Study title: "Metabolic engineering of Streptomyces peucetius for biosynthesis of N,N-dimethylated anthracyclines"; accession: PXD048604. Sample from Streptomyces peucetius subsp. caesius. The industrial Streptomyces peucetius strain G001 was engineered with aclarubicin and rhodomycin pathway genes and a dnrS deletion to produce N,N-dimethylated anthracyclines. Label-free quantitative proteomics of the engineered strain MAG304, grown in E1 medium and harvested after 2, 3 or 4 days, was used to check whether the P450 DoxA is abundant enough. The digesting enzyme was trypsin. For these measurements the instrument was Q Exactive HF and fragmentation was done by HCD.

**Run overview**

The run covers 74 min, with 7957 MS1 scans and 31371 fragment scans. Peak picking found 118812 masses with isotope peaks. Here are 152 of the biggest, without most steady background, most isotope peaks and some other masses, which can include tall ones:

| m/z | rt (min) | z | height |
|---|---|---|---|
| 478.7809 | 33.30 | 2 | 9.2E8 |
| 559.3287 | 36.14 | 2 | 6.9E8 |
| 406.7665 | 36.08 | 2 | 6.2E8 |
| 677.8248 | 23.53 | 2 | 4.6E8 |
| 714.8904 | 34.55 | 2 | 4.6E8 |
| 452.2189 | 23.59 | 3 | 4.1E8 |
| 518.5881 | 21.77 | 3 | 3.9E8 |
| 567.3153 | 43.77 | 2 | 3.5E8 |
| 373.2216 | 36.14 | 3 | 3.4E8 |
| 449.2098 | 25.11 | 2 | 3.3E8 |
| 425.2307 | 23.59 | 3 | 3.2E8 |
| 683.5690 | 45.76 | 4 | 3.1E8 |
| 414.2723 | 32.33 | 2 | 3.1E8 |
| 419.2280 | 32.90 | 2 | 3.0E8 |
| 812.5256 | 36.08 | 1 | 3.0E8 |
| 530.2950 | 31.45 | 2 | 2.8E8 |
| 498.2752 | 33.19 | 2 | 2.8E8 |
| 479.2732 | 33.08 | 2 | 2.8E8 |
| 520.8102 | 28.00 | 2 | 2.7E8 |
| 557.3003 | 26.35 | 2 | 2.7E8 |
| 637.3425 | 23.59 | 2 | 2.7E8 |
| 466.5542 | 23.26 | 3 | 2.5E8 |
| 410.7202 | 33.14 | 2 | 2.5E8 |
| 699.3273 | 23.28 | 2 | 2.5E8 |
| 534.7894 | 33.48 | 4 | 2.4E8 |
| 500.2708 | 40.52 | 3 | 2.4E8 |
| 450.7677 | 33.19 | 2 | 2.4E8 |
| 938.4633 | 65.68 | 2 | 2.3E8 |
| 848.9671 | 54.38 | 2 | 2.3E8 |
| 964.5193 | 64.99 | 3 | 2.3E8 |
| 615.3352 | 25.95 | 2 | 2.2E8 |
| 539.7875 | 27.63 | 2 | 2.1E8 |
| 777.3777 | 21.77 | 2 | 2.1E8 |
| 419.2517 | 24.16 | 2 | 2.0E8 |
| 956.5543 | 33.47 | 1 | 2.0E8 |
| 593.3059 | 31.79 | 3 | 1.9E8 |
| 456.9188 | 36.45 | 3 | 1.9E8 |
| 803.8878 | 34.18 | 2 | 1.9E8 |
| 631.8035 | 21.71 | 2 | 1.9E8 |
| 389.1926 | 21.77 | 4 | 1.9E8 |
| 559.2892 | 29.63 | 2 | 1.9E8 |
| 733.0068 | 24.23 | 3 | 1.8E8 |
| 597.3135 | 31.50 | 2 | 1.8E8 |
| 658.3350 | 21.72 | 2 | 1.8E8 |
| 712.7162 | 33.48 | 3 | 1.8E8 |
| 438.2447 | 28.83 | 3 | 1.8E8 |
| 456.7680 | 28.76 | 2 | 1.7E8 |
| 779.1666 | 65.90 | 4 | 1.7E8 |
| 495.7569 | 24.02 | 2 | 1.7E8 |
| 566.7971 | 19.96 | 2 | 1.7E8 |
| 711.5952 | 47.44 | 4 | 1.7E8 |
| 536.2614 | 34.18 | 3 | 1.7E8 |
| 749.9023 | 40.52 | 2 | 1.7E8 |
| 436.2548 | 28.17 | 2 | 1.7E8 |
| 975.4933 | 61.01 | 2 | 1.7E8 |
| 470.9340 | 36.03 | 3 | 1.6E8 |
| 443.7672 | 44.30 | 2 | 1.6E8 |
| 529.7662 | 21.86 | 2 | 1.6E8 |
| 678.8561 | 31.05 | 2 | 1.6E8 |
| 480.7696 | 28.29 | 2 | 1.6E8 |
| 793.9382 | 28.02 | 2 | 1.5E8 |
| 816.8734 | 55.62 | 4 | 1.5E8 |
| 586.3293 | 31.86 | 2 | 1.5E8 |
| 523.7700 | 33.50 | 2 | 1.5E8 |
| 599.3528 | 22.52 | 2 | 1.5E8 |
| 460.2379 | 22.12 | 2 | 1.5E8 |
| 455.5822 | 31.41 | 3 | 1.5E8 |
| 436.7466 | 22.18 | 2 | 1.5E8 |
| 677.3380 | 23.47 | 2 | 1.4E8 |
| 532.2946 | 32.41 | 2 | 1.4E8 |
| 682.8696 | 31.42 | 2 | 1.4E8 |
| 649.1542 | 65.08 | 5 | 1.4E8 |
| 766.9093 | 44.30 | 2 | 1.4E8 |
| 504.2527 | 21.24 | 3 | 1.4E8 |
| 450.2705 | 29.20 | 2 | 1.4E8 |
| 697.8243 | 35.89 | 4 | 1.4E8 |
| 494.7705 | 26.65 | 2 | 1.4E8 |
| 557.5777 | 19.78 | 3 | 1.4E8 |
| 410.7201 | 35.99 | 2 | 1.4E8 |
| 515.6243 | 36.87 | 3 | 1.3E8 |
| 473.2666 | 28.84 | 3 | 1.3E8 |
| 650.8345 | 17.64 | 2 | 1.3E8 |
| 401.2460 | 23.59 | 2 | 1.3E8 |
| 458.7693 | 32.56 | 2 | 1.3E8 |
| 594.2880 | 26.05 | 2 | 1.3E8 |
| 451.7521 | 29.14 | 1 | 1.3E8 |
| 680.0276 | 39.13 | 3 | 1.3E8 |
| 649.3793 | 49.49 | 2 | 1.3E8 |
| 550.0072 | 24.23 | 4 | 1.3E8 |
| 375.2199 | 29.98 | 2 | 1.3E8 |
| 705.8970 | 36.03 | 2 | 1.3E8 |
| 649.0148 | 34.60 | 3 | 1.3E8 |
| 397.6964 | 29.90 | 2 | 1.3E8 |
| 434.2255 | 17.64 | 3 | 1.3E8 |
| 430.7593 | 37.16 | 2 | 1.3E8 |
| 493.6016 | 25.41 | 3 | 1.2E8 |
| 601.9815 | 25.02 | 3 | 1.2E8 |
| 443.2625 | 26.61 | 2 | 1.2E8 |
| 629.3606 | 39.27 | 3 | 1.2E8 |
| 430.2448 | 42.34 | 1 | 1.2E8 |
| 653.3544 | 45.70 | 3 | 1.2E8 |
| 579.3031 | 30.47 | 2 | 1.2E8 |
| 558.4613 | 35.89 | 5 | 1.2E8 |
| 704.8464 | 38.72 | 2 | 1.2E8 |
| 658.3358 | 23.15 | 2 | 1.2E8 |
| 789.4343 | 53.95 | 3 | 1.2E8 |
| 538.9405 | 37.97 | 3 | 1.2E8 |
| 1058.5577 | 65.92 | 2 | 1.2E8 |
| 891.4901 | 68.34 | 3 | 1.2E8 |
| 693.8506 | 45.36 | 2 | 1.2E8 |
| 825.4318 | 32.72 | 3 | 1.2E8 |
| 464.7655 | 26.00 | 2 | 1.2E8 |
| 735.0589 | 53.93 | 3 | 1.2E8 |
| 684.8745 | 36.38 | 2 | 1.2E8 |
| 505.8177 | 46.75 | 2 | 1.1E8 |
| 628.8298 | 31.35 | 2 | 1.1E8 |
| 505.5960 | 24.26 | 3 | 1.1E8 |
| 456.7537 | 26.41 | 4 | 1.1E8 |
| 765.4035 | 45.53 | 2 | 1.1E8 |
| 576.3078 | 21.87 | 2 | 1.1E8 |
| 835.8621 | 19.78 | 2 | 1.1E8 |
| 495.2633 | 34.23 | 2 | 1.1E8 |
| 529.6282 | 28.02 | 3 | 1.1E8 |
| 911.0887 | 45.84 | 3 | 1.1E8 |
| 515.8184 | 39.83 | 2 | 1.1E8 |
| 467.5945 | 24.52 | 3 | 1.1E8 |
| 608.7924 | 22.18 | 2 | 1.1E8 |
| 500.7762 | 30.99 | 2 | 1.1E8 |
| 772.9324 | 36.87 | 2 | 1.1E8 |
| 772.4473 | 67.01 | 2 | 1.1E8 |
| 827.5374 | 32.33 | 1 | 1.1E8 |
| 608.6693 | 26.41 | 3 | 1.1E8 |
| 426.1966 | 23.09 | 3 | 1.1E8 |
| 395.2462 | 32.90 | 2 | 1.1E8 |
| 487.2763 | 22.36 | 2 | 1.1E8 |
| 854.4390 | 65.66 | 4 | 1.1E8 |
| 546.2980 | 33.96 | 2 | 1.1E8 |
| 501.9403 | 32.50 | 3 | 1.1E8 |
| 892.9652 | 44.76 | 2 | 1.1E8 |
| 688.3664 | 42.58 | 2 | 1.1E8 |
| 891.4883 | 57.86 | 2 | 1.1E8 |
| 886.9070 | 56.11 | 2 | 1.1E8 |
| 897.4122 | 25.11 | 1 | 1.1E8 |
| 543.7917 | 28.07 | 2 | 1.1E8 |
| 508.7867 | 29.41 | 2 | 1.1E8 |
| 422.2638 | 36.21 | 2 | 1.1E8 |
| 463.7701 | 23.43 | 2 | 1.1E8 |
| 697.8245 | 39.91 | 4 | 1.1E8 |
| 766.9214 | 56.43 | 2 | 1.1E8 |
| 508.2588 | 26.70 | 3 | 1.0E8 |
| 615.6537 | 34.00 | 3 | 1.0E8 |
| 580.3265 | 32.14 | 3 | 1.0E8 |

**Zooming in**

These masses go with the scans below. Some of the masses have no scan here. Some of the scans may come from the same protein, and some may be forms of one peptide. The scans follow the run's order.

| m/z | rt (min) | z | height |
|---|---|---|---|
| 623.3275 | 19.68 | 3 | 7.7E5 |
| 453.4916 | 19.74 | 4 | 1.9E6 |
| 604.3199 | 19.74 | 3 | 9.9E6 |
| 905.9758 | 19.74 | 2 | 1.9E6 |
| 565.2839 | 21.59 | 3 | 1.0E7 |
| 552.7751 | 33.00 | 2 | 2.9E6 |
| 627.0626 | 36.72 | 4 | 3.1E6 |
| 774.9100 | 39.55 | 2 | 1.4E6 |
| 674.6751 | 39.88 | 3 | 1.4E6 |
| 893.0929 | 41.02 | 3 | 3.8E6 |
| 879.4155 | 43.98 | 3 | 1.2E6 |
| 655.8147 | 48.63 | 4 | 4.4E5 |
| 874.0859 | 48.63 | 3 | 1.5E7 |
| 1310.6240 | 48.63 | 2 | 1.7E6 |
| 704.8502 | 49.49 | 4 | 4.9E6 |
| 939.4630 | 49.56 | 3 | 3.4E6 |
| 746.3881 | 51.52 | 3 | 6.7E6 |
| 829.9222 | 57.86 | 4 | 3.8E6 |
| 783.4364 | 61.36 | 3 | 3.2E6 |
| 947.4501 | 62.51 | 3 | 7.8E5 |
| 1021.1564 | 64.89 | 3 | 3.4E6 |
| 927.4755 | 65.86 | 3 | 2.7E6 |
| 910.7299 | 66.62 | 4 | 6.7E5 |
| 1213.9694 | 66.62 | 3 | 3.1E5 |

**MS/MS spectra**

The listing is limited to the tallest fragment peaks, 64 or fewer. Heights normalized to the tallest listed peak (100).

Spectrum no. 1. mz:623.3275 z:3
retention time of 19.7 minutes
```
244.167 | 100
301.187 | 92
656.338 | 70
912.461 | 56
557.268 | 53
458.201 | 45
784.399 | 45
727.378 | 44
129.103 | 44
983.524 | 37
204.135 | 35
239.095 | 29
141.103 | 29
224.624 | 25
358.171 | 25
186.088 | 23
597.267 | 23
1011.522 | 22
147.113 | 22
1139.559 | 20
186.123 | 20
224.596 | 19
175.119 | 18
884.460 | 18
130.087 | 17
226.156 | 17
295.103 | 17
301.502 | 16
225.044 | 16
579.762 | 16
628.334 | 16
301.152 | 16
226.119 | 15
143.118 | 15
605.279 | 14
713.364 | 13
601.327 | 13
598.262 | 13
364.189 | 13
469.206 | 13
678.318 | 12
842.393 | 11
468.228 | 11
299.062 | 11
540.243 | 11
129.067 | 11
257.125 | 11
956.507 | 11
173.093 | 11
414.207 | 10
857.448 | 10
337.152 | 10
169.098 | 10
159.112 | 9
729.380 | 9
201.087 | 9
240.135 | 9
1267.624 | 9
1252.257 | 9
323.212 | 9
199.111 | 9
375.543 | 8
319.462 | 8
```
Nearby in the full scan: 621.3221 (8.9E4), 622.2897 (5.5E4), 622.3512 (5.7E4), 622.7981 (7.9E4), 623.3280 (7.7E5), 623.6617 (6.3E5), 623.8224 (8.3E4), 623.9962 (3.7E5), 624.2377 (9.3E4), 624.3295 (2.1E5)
Explained peaks: y1 +K 147.113; y2 +P 244.167; y5 +GK(cam)D 601.327; y6 +Q 729.380; y7 +Q 857.448; y8 +V 956.507; b4 458.201; b5 +V 557.268; b6 +V 656.338; b7 +A 727.378; b7++ 364.189; b8 +G 784.399; b9 +Q 912.461; b10 +V 1011.522; b11 +Q 1139.559; b12 +Q 1267.624; y1-H2O 129.103; y1-NH3 130.087; y2-H2O 226.156; b5-NH3 540.243; a9 884.460; a10 983.524; internal AG 129.067; internal GQ 186.088; internal QQ 257.125; internal K(cam)D 301.152; internal GK(cam)D 358.171
Call: REGDVVAGQVQQGK(cam)DPK [tentative]; REGDVVAGQVQQGKD(cam)PK [speculative]
Same sequence; the site is what is uncertain.

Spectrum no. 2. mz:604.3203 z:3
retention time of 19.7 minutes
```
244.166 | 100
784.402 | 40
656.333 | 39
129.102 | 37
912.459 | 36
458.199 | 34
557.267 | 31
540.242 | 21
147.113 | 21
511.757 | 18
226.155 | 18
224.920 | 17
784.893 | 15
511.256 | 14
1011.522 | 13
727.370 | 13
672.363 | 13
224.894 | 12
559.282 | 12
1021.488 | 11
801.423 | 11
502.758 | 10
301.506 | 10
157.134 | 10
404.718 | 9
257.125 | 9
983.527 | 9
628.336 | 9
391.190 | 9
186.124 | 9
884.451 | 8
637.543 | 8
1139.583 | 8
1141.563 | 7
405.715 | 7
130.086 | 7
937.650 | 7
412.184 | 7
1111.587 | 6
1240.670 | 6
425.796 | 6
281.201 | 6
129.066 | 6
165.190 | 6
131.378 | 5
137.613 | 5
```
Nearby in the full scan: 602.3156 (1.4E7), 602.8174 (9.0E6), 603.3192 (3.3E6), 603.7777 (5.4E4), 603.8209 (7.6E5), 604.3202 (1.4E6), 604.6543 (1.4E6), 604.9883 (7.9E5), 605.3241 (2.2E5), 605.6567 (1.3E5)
Explained peaks: y1 +K 147.113; y2 +P 244.166; y6 672.363; b4 458.199; b5 +V 557.267; b6 +V 656.333; b7 +A 727.370; b8 +G 784.402; b9 +Q 912.459; b10 +V 1011.522; b11 +Q 1139.583; y1-H2O 129.102; y1-NH3 130.086; y2-H2O 226.155; b5-NH3 540.242; a10 983.527; a11 1111.587; internal AG 129.066; internal GK 186.124; internal QQ 257.125
Call: REGDVVAGQVQQGKDPK [firm]

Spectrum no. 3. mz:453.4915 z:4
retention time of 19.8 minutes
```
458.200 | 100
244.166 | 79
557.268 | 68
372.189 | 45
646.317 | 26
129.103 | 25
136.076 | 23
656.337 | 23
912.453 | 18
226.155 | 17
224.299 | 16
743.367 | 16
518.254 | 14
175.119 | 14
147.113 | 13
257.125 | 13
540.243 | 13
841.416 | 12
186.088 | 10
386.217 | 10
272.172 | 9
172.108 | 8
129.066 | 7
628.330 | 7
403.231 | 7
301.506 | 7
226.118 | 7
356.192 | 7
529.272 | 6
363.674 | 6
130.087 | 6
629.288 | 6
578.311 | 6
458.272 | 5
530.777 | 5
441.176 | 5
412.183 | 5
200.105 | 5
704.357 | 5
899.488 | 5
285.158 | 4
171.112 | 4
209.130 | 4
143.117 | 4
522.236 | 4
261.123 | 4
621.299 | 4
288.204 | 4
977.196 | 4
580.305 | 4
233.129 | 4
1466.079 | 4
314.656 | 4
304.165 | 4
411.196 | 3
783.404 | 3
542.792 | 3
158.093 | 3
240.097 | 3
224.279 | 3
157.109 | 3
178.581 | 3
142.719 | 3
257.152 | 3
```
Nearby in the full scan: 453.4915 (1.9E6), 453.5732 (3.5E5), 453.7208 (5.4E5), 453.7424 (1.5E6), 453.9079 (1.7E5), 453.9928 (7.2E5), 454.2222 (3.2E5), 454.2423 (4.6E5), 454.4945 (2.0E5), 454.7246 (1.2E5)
The same neutral mass as scan 2, in a different charge state and at about the same time. Recurring here: scan 2's b4, b5, b6, b9, y1 and y2.
Explained peaks: y1 +K 147.113; y2 +P 244.166; y8 899.488; y10++ +GQ 542.792; y11++ +A 578.311; b4 458.200; b5 +V 557.268; b6 +V 656.337; b9 +AGQ 912.453; y1-H2O 129.103; y1-NH3 130.087; y2-H2O 226.155; y7-NH3 783.404; b4-NH3 441.176; b5-NH3 540.243; a5 529.272; internal AG 129.066; internal VA-CO 143.117; internal GQ-CO 158.093; internal VA 171.112; internal GQ 186.088; internal QQ 257.125; internal GQV 285.158; internal QVQ 356.192
Call: REGDVVAGQVQQGKDPK [good]
Looks chimeric with: YPQDVER, 2+, precursor 453.72. Ions: y1 175.119; b2 261.123; y3 403.231; y4 518.254; y5 646.317; y6 743.367

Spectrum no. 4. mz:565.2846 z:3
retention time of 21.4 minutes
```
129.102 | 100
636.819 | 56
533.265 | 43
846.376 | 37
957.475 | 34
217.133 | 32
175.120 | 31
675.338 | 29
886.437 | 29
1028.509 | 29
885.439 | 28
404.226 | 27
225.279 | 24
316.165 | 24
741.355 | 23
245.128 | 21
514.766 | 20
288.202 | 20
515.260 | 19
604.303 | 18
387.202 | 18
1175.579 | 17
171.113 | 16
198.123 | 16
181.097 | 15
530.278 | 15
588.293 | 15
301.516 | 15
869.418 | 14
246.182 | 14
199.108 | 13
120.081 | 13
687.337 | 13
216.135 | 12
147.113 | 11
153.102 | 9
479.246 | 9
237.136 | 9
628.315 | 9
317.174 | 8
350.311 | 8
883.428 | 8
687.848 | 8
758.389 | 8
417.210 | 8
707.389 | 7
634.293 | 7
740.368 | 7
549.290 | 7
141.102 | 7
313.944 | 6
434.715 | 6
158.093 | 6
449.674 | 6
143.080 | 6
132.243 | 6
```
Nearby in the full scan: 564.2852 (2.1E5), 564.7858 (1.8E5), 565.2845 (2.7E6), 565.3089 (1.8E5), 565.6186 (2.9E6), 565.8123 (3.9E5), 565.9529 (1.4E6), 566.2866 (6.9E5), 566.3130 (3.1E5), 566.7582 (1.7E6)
Explained peaks: nothing assigned
Call: no peptide assigned

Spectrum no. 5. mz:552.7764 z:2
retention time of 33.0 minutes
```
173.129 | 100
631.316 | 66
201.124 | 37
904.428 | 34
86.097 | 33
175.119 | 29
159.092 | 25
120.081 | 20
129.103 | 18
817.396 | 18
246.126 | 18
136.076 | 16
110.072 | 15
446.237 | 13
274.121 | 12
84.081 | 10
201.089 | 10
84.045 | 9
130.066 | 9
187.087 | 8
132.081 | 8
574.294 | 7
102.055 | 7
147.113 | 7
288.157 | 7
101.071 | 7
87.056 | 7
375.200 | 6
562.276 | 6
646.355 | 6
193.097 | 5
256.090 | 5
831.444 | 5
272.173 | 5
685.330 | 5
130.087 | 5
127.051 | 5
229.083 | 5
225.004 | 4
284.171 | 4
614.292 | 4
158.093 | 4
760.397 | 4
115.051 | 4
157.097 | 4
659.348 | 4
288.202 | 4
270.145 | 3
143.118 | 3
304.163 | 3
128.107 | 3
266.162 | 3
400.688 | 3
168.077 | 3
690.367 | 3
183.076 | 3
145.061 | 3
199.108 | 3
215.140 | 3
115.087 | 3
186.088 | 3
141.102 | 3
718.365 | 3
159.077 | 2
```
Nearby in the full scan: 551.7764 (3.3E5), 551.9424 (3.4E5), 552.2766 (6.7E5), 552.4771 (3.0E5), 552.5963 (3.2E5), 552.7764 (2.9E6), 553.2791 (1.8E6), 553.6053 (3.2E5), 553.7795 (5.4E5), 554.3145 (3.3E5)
Explained peaks: y1 +R 175.119; y2 +E 304.163; y3 +A 375.200; y4 +A 446.237; y5 +Q 574.294; y6 +G 631.316; y7 +W 817.396; y8 +S 904.428; b2 +SL 201.124; b3 +S 288.157; y1-NH3 158.093; y6-NH3 614.292; y7-NH3++ 400.688; b3-H2O 270.145; a2 173.129; internal AE-H2O 183.076; internal GQ 186.088; internal AE 201.089; internal SW-CO 246.126; internal SW 274.121; imm E-H2O 84.045; imm L/I 86.097; imm Q 101.071; imm E 102.055; imm W 159.092
Call: SLSWGQAAER [firm]
Protein: AMP-dependent synthetase/ligase (OGH68_11605, A0ABY6I892)

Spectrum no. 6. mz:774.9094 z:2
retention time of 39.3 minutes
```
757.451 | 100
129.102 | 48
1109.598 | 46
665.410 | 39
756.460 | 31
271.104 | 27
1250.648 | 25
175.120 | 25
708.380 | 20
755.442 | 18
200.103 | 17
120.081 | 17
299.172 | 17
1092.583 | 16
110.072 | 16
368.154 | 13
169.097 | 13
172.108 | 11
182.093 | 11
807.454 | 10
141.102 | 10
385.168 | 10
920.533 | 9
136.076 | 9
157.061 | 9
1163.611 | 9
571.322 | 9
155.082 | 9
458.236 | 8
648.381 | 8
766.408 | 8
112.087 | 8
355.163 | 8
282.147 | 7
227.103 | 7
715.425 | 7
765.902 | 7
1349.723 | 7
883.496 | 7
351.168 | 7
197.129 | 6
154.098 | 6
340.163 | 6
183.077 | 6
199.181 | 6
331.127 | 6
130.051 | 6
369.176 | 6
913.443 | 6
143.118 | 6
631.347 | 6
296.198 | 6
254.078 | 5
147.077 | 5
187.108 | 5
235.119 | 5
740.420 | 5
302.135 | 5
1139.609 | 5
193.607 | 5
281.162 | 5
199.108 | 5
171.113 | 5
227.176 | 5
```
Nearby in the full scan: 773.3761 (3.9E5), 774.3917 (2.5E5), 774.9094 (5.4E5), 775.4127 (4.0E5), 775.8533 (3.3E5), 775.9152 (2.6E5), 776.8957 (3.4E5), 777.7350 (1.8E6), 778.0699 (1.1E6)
Explained peaks: y3 +PAD 302.135; y4 +R 458.236; y5 +L 571.322; y6 +H 708.380; y7 +V 807.454; y8 +I 920.533; y10 +GD 1092.583; y11 +A 1163.611; y12 +S 1250.648; y13 +V 1349.723; b2 +QA 200.103; b3 +V 299.172; b2-H2O 182.093; b2-NH3 183.077; b3-H2O 281.162; b3-NH3 282.147; b4-NH3 369.176; a2 172.108; p-H2O++ 765.902; internal SAGD 331.127; imm H 110.072; imm R-NH3 112.087; p-H2O++ isotope 766.408
Call: QAVSAGDIVHLRPAD [firm]

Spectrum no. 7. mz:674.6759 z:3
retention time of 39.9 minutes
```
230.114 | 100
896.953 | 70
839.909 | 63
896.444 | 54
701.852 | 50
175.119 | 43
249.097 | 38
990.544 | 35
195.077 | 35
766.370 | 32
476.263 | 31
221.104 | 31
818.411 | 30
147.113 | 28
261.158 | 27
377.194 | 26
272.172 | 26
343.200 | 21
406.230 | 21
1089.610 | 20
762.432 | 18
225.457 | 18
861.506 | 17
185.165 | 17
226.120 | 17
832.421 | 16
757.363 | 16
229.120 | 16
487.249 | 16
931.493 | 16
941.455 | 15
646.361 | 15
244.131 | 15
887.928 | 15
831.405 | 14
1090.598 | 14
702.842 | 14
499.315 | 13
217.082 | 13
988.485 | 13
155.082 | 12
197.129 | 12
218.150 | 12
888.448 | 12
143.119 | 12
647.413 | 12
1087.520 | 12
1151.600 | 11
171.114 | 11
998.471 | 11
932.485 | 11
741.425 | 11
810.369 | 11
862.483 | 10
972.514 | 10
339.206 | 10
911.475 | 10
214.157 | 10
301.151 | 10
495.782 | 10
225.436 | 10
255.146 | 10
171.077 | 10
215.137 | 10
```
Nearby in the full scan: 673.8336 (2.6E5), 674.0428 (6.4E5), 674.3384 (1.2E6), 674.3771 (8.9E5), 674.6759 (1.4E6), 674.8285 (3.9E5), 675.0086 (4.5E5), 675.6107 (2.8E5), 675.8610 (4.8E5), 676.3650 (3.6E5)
Explained peaks: y1 +R 175.119; y2 +P 272.172; y4 +AR 499.315; y9 1151.600; y12++ +GGH 701.852; y13++ +E 766.370; y14++ +F 839.909; y15++ +L 896.444; b2 +TQ 230.114; b3 +L 343.200; y2-NH3 255.146; y13-H2O++ 757.363; y14-NH3++ 831.405; y15-NH3++ 887.928; y15++ isotope 896.953
Call: TQLFEGGHFYVNEARPR at M+1 [firm]

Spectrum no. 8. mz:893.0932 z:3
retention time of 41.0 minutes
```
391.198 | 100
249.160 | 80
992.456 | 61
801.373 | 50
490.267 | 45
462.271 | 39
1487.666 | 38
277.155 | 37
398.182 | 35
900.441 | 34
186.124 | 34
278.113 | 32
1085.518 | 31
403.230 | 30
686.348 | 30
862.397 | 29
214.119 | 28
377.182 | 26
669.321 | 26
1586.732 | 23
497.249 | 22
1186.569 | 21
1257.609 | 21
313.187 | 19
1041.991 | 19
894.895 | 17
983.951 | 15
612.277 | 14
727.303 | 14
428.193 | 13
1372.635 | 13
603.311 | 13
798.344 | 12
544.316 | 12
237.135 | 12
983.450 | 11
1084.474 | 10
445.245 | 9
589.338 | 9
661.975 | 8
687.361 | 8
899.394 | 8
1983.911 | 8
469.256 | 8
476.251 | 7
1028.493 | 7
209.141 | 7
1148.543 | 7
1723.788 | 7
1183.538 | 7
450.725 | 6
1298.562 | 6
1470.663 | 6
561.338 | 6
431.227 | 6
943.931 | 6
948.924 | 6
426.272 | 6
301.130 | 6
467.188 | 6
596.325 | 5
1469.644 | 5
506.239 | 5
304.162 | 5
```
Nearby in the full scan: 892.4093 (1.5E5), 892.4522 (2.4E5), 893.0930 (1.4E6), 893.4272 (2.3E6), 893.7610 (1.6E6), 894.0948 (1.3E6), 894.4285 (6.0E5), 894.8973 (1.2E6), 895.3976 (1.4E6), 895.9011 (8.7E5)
Explained peaks: y2 +ER 304.162; y3 +V 403.230; y5 +AE 603.311; b2 +LY 277.155; b3 +N 391.198; b4 +V 490.267; b5 +V 589.338; b14++ 801.373; a2 249.160; a4 462.271; a5 561.338; internal NVV 313.187; internal YNV 377.182; internal YNVV 476.251
Call: LYNVVPYH(cam)VDDATGQVDMAEVER [speculative]; LYNVVPYHVD(cam)DATGQVDMAEVER [speculative]
Same sequence; the site is what is uncertain.

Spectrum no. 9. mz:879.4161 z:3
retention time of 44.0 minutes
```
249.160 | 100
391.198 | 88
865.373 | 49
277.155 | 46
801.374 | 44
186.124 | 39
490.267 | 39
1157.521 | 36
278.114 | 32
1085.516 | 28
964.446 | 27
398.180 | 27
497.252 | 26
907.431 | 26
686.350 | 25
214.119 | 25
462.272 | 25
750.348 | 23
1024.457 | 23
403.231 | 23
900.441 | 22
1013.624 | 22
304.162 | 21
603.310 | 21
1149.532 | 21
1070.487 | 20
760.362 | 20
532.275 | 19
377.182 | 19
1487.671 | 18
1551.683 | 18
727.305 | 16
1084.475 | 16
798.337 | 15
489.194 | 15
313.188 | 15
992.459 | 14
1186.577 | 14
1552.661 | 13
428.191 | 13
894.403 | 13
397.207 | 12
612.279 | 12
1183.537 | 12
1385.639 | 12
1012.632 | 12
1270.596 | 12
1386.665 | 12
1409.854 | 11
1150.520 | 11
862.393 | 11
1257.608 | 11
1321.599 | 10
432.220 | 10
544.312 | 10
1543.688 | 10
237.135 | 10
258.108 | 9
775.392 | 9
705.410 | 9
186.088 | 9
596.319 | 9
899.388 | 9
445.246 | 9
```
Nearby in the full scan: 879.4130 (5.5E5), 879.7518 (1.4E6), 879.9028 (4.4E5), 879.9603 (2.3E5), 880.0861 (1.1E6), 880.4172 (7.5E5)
Explained peaks: y2 +ER 304.162; y3 +V 403.231; y4 +E 532.275; y5 +A 603.310; y6 +M(ox) 750.348; y7 +D 865.373; y8 +V 964.446; y10 +GQ 1149.532; y12 +AT 1321.599; y16++ 894.403; y18++ +PY 1024.457; b2 +LY 277.155; b3 +N 391.198; b4 +V 490.267; b12 1386.665; y6-CH4SO 686.350; y7-CH4SO 801.374; y8-CH4SO 900.441; y11-CH4SO 1186.577; y12-CH4SO 1257.608; y14-CH4SO 1487.671; y16-CH4SO++ 862.393; y18-CH4SO++ 992.459; a2 249.160; a4 462.272; internal GQ 186.088; internal NV-CO 186.124; internal NV 214.119; internal HV 237.135; internal YN 278.114; internal NVV 313.188; internal YNV 377.182; internal VPYH 497.252; internal PYHVD 612.279; internal PYHVDD 727.305
Call: LYNVVPYHVDDATGQVDM(ox)AEVER [firm]

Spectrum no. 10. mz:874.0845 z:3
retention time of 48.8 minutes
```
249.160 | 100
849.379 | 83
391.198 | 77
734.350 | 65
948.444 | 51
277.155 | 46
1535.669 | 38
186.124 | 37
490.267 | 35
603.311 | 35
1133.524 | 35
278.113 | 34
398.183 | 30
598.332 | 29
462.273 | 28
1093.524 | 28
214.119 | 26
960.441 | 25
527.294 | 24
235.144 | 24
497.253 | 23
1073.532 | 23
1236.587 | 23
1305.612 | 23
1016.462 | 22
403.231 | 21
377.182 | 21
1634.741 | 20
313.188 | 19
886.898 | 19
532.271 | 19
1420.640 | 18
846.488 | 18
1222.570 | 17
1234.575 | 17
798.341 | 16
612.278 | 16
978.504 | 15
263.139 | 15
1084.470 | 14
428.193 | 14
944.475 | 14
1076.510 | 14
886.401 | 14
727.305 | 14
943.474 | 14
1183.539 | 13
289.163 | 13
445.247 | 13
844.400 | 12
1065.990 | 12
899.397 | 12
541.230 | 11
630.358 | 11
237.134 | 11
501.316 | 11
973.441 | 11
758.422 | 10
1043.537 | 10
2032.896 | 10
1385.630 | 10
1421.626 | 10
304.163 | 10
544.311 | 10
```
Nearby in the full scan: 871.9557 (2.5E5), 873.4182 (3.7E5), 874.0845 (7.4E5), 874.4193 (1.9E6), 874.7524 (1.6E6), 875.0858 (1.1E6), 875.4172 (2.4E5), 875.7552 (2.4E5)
Compared with scan 9, the neutral mass is about 15.99 Da lighter. Recurring here: scan 9's b2, b3, b4, y2, y3, y4 and y5. Shifted by that mass: scan 9's y6 to 734.350, y7 to 849.379, y8 to 948.444, y10 to 1133.524, y12 to 1305.612.
Explained peaks: y2 +ER 304.163; y3 +V 403.231; y4 +E 532.271; y5 +A 603.311; y6 +M 734.350; y7 +D 849.379; y8 +V 948.444; y9 +Q 1076.510; y10 +G 1133.524; y11 +T 1234.575; y12 +A 1305.612; y13 +D 1420.640; y14 +D 1535.669; y15 +V 1634.741; y16++ +H 886.401; y18++ +PY 1016.462; y19++ +V 1065.990; b2 +LY 277.155; b3 +N 391.198; b4 +V 490.267; a2 249.160; a4 462.273; internal NV-CO 186.124; internal NV 214.119; internal HV 237.134; internal YN 278.113; internal NVV 313.188; internal YNV 377.182; internal PYH 398.183; internal VPYH 497.253; internal PYHVD 612.278; internal PYHVDD 727.305; y16++ isotope 886.898
Call: LYNVVPYHVDDATGQVDMAEVER [firm]

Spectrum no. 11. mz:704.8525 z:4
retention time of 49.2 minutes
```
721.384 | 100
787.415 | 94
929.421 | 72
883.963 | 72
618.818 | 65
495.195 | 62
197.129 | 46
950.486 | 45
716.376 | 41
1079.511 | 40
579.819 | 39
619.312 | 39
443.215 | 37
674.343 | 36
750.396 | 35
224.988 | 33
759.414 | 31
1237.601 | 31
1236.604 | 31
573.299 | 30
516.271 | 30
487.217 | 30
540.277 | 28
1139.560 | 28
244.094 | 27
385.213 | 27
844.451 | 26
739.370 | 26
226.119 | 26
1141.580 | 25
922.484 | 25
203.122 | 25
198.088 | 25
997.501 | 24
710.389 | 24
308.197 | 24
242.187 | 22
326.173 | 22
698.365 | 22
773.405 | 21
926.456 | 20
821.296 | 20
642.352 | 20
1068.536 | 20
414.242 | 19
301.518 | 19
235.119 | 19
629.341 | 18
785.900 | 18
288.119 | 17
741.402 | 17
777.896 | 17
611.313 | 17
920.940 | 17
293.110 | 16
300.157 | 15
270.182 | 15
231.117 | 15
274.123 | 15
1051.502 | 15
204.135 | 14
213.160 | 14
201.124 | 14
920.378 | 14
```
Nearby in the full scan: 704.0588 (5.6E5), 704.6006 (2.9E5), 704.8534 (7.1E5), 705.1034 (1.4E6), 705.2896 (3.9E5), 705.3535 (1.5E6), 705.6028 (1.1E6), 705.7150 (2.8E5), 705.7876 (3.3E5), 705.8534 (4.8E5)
Explained peaks: y4 487.217; y8 929.421; y10 +PI 1139.560; y11 +P 1236.604; y11++ 618.818; b3 +RID 385.213; b5 +ML 629.341; b6 +S 716.376; b7 +A 787.415; b8 +Y 950.486; b9 +E 1079.511; y2-H2O 244.094; b6-H2O 698.365; a7 759.414; a8 922.484; internal TGE 288.119; internal GEL 300.157; internal LPP 308.197; internal PAHH 443.215; y11 isotope 1237.601
Call: RIDMLSAYETTGELPPIPAHHPQQD [good]

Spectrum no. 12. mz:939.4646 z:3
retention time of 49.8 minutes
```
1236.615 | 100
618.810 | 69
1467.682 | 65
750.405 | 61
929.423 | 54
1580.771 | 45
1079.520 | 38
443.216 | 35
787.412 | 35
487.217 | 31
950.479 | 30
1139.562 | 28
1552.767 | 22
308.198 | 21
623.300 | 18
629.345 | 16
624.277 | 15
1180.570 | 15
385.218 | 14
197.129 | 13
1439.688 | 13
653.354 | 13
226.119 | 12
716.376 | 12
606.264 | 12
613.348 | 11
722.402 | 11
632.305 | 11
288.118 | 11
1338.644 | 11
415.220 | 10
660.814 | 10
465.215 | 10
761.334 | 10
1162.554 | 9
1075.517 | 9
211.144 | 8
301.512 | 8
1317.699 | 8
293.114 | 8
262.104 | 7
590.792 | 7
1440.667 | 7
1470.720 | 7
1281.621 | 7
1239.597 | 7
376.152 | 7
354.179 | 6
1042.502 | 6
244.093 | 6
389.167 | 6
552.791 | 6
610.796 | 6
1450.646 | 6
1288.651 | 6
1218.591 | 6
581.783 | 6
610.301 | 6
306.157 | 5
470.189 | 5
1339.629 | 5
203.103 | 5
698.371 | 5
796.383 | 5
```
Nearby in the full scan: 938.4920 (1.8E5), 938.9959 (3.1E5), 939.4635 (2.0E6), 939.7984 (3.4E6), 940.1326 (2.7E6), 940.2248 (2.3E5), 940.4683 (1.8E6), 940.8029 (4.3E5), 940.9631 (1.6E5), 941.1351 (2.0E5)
Same neutral mass as scan 11, at another charge. Recurring here: scan 11's b7, b8, b9, y4, y8, y10, y11 and y11++.
Explained peaks: y2 +QD 262.104; y4 +PQ 487.217; y5 +H 624.277; y6 +H 761.334; y8 +PA 929.423; y8++ 465.215; y9 +I 1042.502; y10 +P 1139.562; y11 +P 1236.615; y11++ 618.810; b3 +RID 385.218; b5 +ML 629.345; b6 +S 716.376; b7 +A 787.412; b8 +Y 950.479; b9 +E 1079.520; b10 +T 1180.570; b10++ 590.792; b11 +T 1281.621; b12 +G 1338.644; b13 +E 1467.682; b14 +L 1580.771; y2-H2O 244.093; y4-NH3 470.189; y5-H2O 606.264; y11-NH3++ 610.301; b6-H2O 698.371; b10-H2O 1162.554; b10-H2O++ 581.783; b11-H2O++ 632.305; b12-H2O++ 660.814; b13-NH3 1450.646; a13 1439.688; a14 1552.767; internal TT 203.103; internal LP 211.144; internal PQ 226.119; internal TGE 288.118; internal YE 293.114; internal PAH 306.157; internal LPP 308.198; internal PQQ 354.179; internal ETTG 389.167; internal PAHH 443.216; internal PPIPAH 613.348; internal PIPAHH 653.354
Call: RIDMLSAYETTGELPPIPAHHPQQD [firm]

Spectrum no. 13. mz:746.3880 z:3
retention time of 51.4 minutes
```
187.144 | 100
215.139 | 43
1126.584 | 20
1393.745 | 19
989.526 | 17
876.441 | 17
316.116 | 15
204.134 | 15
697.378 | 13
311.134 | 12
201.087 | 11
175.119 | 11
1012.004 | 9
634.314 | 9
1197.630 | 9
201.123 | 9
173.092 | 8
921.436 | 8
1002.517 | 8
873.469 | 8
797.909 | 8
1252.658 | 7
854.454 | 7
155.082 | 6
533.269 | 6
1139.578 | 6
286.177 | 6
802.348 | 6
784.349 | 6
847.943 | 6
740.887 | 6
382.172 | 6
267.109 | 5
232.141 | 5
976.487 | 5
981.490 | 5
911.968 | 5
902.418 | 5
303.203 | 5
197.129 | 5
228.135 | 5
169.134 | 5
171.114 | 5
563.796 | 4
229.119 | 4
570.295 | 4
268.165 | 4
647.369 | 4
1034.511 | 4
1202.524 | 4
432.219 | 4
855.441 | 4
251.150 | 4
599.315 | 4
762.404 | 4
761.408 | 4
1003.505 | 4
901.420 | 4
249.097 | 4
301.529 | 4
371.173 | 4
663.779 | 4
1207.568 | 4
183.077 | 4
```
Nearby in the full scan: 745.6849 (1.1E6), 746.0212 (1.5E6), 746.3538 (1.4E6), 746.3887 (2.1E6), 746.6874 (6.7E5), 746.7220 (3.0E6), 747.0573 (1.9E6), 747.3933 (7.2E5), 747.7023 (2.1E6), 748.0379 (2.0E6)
Explained peaks: y1 +R 175.119; y4 +GAE 432.219; y5 +T 533.269; y6 +T 634.314; y8 +EL 876.441; y9 +L 989.526; y10 +H 1126.584; y10++ 563.796; y11 +A 1197.630; y11++ 599.315; y13 +PV 1393.745; y13++ 697.378; y14++ +S 740.887; y15++ +N 797.909; y16++ +L 854.454; y17++ +D 911.968; y18++ +E 976.487; y19++ +A 1012.004; b2 +TL 215.139; b3 +A 286.177; y19-NH3++ 1003.505; b2-H2O 197.129; b3-H2O 268.165; a2 187.144; internal VA 171.114; internal AE-CO 173.092; internal AE-H2O 183.077; internal AE 201.087; internal DL-CO 201.123; internal LN 228.135; internal DL 229.119; internal HL 251.150; internal AED 316.116
Call: TLAEDLNSPVAHLELTTGAER [firm]

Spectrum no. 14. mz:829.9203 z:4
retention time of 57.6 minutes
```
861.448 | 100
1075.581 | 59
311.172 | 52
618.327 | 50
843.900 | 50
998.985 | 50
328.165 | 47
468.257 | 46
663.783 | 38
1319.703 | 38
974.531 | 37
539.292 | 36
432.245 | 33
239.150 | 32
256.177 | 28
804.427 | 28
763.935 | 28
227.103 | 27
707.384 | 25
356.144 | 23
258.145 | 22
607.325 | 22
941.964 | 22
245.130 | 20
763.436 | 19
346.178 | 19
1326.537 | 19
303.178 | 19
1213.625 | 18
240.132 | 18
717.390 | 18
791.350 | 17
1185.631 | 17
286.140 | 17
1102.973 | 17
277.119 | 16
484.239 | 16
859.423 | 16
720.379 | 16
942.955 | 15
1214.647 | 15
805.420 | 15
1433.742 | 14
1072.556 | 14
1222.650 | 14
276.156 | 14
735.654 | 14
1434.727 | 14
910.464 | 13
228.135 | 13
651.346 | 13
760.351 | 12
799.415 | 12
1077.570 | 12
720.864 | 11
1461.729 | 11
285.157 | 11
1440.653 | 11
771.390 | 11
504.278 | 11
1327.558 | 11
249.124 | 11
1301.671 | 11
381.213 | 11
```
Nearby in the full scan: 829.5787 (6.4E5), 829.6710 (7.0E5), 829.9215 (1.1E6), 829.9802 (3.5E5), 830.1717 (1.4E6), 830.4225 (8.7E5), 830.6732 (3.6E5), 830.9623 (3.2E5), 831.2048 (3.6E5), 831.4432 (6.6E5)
Explained peaks: y2 +EK 276.156; y4 +GV 432.245; y5 +W 618.327; y6 +V 717.390; y7 +S 804.427; y8 +G 861.448; y9 +L 974.531; y10 +T 1075.581; y11 +F 1222.650; y12 +P 1319.703; y13 +N 1433.742; b2 +VR 256.177; b4 +PD 468.257; b5 +A 539.292; b7 +PA 707.384; b11 1213.625; b11++ 607.325; b15++ 843.900; b17++ +PV 941.964; b18++ +N 998.985; y2-H2O 258.145; y12-H2O++ 651.346; b2-NH3 239.150; internal PE 227.103; internal APA 240.132; internal PF 245.130; internal FT 249.124; internal GVE 286.140; internal PVN 311.172; internal PFT-H2O 328.165; internal PFT 346.178
Call: VRPDAPAKSQYPESC(cam)PVNPFTLGSVWGVEK at M+1 [firm]

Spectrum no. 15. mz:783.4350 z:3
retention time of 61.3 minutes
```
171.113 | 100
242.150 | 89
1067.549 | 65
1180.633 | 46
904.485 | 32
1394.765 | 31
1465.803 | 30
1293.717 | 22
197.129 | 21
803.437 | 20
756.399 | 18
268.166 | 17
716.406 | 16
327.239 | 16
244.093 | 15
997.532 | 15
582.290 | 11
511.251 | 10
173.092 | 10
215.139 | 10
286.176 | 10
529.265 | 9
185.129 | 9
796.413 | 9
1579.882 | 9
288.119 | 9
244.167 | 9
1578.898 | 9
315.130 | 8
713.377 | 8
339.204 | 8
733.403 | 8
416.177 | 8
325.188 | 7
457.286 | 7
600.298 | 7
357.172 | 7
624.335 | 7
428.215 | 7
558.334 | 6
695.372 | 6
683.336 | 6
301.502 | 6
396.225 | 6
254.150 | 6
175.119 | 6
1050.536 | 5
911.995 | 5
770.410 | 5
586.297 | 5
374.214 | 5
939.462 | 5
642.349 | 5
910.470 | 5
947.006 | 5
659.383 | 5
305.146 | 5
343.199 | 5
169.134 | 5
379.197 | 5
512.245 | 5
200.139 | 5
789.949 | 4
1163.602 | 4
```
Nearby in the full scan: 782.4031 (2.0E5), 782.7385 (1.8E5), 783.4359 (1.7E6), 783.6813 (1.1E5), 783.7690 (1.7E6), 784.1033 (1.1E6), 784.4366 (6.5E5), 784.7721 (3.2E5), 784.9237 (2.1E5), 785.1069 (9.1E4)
Explained peaks: y2 +PK 244.167; y4 +GR 457.286; y5 +T 558.334; y6 +T 659.383; y7 +G 716.406; y8 +S 803.437; y9 +T 904.485; y10 +Y 1067.549; y11 +I 1180.633; y12 +L 1293.717; y13 +T 1394.765; y14 +A 1465.803; y14++ 733.403; y15 +L 1578.898; y15++ 789.949; y18++ +ADQ 947.006; y19++ +T 997.532; b2 +VA 171.113; b3 +A 242.150; b7 642.349; b8 +Q 770.410; y11-NH3 1163.602; b7-H2O 624.335; internal TA 173.092; internal AI 185.129; internal IT-H2O 197.129; internal IT 215.139; internal DQ 244.093; internal AIT-H2O 268.166; internal AIT 286.176; internal TAD 288.119; internal ADQ 315.130; internal TADQ 416.177; internal ADQL 428.215
Call: VAAITADQLATLIYTSGTTGRPK [firm]
Protein: AMP-dependent synthetase/ligase (OGH68_11605, A0ABY6I892)

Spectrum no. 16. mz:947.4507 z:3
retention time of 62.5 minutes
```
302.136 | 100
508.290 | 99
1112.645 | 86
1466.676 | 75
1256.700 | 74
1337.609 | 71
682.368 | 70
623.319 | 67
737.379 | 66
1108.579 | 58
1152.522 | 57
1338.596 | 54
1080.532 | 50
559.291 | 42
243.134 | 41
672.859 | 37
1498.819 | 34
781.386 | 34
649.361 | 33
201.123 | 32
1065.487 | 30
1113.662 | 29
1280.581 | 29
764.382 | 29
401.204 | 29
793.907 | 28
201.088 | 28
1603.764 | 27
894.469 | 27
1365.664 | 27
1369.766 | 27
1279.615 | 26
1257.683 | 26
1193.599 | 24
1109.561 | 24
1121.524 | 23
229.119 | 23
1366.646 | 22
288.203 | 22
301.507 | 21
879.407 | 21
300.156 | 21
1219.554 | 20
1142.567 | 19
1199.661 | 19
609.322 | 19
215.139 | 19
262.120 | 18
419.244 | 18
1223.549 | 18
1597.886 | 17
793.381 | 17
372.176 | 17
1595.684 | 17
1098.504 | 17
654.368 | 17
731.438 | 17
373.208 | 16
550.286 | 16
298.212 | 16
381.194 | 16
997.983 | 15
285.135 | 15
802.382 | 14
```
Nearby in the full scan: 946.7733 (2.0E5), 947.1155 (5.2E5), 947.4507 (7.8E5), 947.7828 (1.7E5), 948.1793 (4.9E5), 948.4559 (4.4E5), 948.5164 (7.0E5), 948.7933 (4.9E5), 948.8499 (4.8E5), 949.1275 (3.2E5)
Explained peaks: y2 +LR 288.203; y4 +GY 508.290; y5 +D 623.319; y7 +SA 781.386; y8 +L 894.469; y10 +GE 1080.532; y11 +I 1193.599; y13 +GD 1365.664; y15 +HT 1603.764; y15++ 802.382; y20++ 1098.504; y22++ +LE 1219.554; b3 +TAE 302.136; b4 +V 401.204; y15-H2O++ 793.381; a4 373.208; internal AEV 300.156
Call: TAEVLESDGWFHTGDIGELSADGYLR at M+2 [good]
Protein: AMP-dependent synthetase/ligase (OGH68_11605, A0ABY6I892)

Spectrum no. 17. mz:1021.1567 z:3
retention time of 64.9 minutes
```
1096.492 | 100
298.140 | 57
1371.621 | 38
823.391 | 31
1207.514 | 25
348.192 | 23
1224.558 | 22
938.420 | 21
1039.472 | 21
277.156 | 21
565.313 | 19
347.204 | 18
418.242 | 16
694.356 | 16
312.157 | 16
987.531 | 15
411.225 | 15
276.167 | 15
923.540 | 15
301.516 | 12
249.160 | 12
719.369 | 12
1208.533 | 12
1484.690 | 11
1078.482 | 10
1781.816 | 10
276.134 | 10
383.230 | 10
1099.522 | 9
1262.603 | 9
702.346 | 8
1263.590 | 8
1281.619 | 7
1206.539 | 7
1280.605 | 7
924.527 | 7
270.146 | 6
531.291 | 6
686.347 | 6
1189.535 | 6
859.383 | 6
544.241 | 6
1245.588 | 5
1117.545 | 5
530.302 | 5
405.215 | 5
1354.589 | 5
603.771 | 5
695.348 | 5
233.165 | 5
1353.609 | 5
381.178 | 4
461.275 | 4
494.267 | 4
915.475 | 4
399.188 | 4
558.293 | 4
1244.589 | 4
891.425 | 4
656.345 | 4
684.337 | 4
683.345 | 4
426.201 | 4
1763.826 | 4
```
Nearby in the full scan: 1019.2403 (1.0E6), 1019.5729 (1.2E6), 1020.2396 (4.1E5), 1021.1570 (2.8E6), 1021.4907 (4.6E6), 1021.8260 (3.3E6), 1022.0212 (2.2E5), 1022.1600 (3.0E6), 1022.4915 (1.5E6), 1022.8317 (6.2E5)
Explained peaks: y2 +TR 276.167; y3 +A 347.204; y4 +A 418.242; y5 +F 565.313; y6 +E 694.356; y7 +E 823.391; y8 +D 938.420; y9 +T 1039.472; y10 +G 1096.492; y11 +Q 1224.558; y12 +F 1371.621; y13 +I 1484.690; y16 +PAE 1781.816; y16++ 891.425; b2 +IY 277.156; b3 +A 348.192; b4 +L 461.275; b7 +GSN 719.369; b11 1117.545; b12 +Y 1280.605; y10-H2O 1078.482; y11-H2O 1206.539; y11-NH3 1207.514; y11-H2O++ 603.771; y12-H2O 1353.609; y12-NH3 1354.589; y16-H2O 1763.826; b7-NH3 702.346; b11-H2O 1099.522; b12-H2O 1262.603; b12-NH3 1263.590; a2 249.160; internal FQ 276.134; internal PAE 298.140; internal PVD 312.157; internal PVDS 399.188; internal YALG 405.215; internal PAEI 411.225; internal NPVD 426.201; internal PAEIF 558.293; internal PAEIFQ 686.347; b12 isotope 1281.619
Call: IYALGSNPVDSYPAEIFQGTDEEFAATR [firm]

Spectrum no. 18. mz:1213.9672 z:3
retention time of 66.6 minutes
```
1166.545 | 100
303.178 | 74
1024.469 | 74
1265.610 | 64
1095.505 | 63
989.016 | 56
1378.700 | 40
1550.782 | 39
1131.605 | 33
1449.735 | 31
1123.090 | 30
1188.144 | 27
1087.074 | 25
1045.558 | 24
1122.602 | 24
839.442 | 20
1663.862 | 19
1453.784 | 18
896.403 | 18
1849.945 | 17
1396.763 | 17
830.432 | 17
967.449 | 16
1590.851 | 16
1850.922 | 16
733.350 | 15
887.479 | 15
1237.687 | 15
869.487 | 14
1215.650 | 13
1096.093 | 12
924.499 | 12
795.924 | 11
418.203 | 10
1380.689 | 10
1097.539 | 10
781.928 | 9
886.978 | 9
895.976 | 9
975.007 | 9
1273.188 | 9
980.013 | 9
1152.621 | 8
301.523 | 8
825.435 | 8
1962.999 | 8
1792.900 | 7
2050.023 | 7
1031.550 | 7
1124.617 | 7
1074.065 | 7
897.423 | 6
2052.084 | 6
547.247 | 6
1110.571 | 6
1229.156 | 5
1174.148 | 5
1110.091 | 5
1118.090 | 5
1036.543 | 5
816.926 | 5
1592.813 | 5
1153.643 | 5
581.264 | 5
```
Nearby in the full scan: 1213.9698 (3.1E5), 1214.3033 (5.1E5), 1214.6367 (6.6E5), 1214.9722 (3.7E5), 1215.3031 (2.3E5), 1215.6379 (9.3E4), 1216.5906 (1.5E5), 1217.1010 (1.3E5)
Explained peaks: y3 +GAR 303.178; y4 +D 418.203; y5 +E 547.247; y7 +SV 733.350; y8 +Y 896.403; y9 +A 967.449; y10 +G 1024.469; y11 +A 1095.505; y12 +A 1166.545; y13 +V 1265.610; y14 +L 1378.700; y15 +A 1449.735; y16 +T 1550.782; y17 +I 1663.862; y18 +E 1792.900; y19 +G 1849.945; y20 +L 1962.999; y21 +S 2050.023; b8 869.487; b11 +PSV 1152.621; b13 +LM 1396.763; b14 +G 1453.784; b15 +H 1590.851; b15++ 795.924; b16++ +S 839.442; b17++ +L 895.976; b18++ +G 924.499; b19++ +E 989.016; b20++ +I 1045.558; b21++ +T 1096.093; b22++ +A 1131.605; b23++ +L 1188.144; b24++ +V 1237.687; b25++ +A 1273.188; b10-NH3 1036.543; b16-H2O++ 830.432; b17-H2O++ 886.978; b17-NH3++ 887.479; b19-H2O++ 980.013; b21-H2O++ 1087.074; b22-H2O++ 1122.602; b22-NH3++ 1123.090; b24-NH3++ 1229.156
Call: ILTDNGVRPSVLMGHSLGEITALVAAGAYSVEDGAR [firm]

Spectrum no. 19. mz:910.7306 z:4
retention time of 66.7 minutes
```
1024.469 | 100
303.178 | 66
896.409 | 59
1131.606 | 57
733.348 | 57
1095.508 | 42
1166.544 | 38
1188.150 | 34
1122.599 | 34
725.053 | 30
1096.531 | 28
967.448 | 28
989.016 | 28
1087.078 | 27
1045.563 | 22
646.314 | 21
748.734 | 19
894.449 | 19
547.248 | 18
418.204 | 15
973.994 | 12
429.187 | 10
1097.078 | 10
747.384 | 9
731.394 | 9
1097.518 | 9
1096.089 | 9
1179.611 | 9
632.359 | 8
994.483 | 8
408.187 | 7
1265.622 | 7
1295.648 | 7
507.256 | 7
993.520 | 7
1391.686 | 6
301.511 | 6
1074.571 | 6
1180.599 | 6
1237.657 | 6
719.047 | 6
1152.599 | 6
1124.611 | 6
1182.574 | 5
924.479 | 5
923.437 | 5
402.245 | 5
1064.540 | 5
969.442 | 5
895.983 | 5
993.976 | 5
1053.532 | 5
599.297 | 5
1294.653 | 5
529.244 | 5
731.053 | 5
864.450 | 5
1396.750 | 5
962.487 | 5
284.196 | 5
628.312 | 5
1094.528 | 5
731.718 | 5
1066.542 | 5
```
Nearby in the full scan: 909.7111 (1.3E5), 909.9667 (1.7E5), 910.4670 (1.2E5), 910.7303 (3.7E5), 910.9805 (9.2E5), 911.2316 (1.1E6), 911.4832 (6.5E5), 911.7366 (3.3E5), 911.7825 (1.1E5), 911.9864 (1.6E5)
Same neutral mass as scan 18, at another charge and at about the same time. The peaks in common include that scan's y5, y7, y8, y9, y10, y11, y12 and y13.
Explained peaks: y3 +GAR 303.178; y4 +D 418.204; y5 +E 547.248; y6 +V 646.314; y7 +S 733.348; y8 +Y 896.409; y9 +A 967.448; y10 +G 1024.469; y11 +A 1095.508; y12 +A 1166.544; y13 +V 1265.622; y32+++ 1066.542; b13 1396.750; b17++ 895.983; b19++ +GE 989.016; b20++ +I 1045.563; b21++ +T 1096.089; b21+++ 731.053; b22++ +A 1131.606; b23++ +L 1188.150; y5-H2O 529.244; y6-H2O 628.312; b21-H2O++ 1087.078; b22-H2O++ 1122.599; internal ALV 284.196; b21+++ isotope 731.394
Call: ILTDNGVRPSVLMGHSLGEITALVAAGAYSVEDGAR [firm]

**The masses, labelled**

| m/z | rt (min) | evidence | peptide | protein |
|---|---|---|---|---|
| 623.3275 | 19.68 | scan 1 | REGDVVAGQVQQGK(cam)DPK (uncertain) | - |
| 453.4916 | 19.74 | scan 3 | REGDVVAGQVQQGKDPK | - |
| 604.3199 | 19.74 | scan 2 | REGDVVAGQVQQGKDPK | - |
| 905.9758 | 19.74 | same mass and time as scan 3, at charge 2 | REGDVVAGQVQQGKDPK | - |
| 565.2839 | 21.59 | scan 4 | unknown | - |
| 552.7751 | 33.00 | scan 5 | SLSWGQAAER | AMP-dependent synthetase/ligase (A0ABY6I892) |
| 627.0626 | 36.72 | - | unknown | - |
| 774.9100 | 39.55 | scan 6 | QAVSAGDIVHLRPAD | - |
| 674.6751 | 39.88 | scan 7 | TQLFEGGHFYVNEARPR at M+1 | - |
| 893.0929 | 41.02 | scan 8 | LYNVVPYH(cam)VDDATGQVDMAEVER (only a guess) | - |
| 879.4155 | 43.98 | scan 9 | LYNVVPYHVDDATGQVDM(ox)AEVER | - |
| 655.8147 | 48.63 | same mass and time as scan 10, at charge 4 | LYNVVPYHVDDATGQVDMAEVER | - |
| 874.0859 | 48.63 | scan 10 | LYNVVPYHVDDATGQVDMAEVER | - |
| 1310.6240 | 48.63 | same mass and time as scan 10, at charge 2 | LYNVVPYHVDDATGQVDMAEVER | - |
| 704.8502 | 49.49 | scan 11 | RIDMLSAYETTGELPPIPAHHPQQD | - |
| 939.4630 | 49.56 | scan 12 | RIDMLSAYETTGELPPIPAHHPQQD | - |
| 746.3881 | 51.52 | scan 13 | TLAEDLNSPVAHLELTTGAER | - |
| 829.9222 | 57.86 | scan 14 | VRPDAPAKSQYPESC(cam)PVNPFTLGSVWGVEK at M+1 | - |
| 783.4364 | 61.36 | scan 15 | VAAITADQLATLIYTSGTTGRPK | AMP-dependent synthetase/ligase (A0ABY6I892) |
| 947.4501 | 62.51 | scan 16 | TAEVLESDGWFHTGDIGELSADGYLR at M+2 | AMP-dependent synthetase/ligase (A0ABY6I892) |
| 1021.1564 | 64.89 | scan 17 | IYALGSNPVDSYPAEIFQGTDEEFAATR | - |
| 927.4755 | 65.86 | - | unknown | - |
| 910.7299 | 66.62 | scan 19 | ILTDNGVRPSVLMGHSLGEITALVAAGAYSVEDGAR | - |
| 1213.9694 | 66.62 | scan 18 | ILTDNGVRPSVLMGHSLGEITALVAAGAYSVEDGAR | - |

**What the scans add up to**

- Scans 5, 15 and 16: 3 peptides of AMP-dependent synthetase/ligase (OGH68_11605, A0ABY6I892). These scans cover residues 49-58, 193-215 and 457-482 of its 629 residues.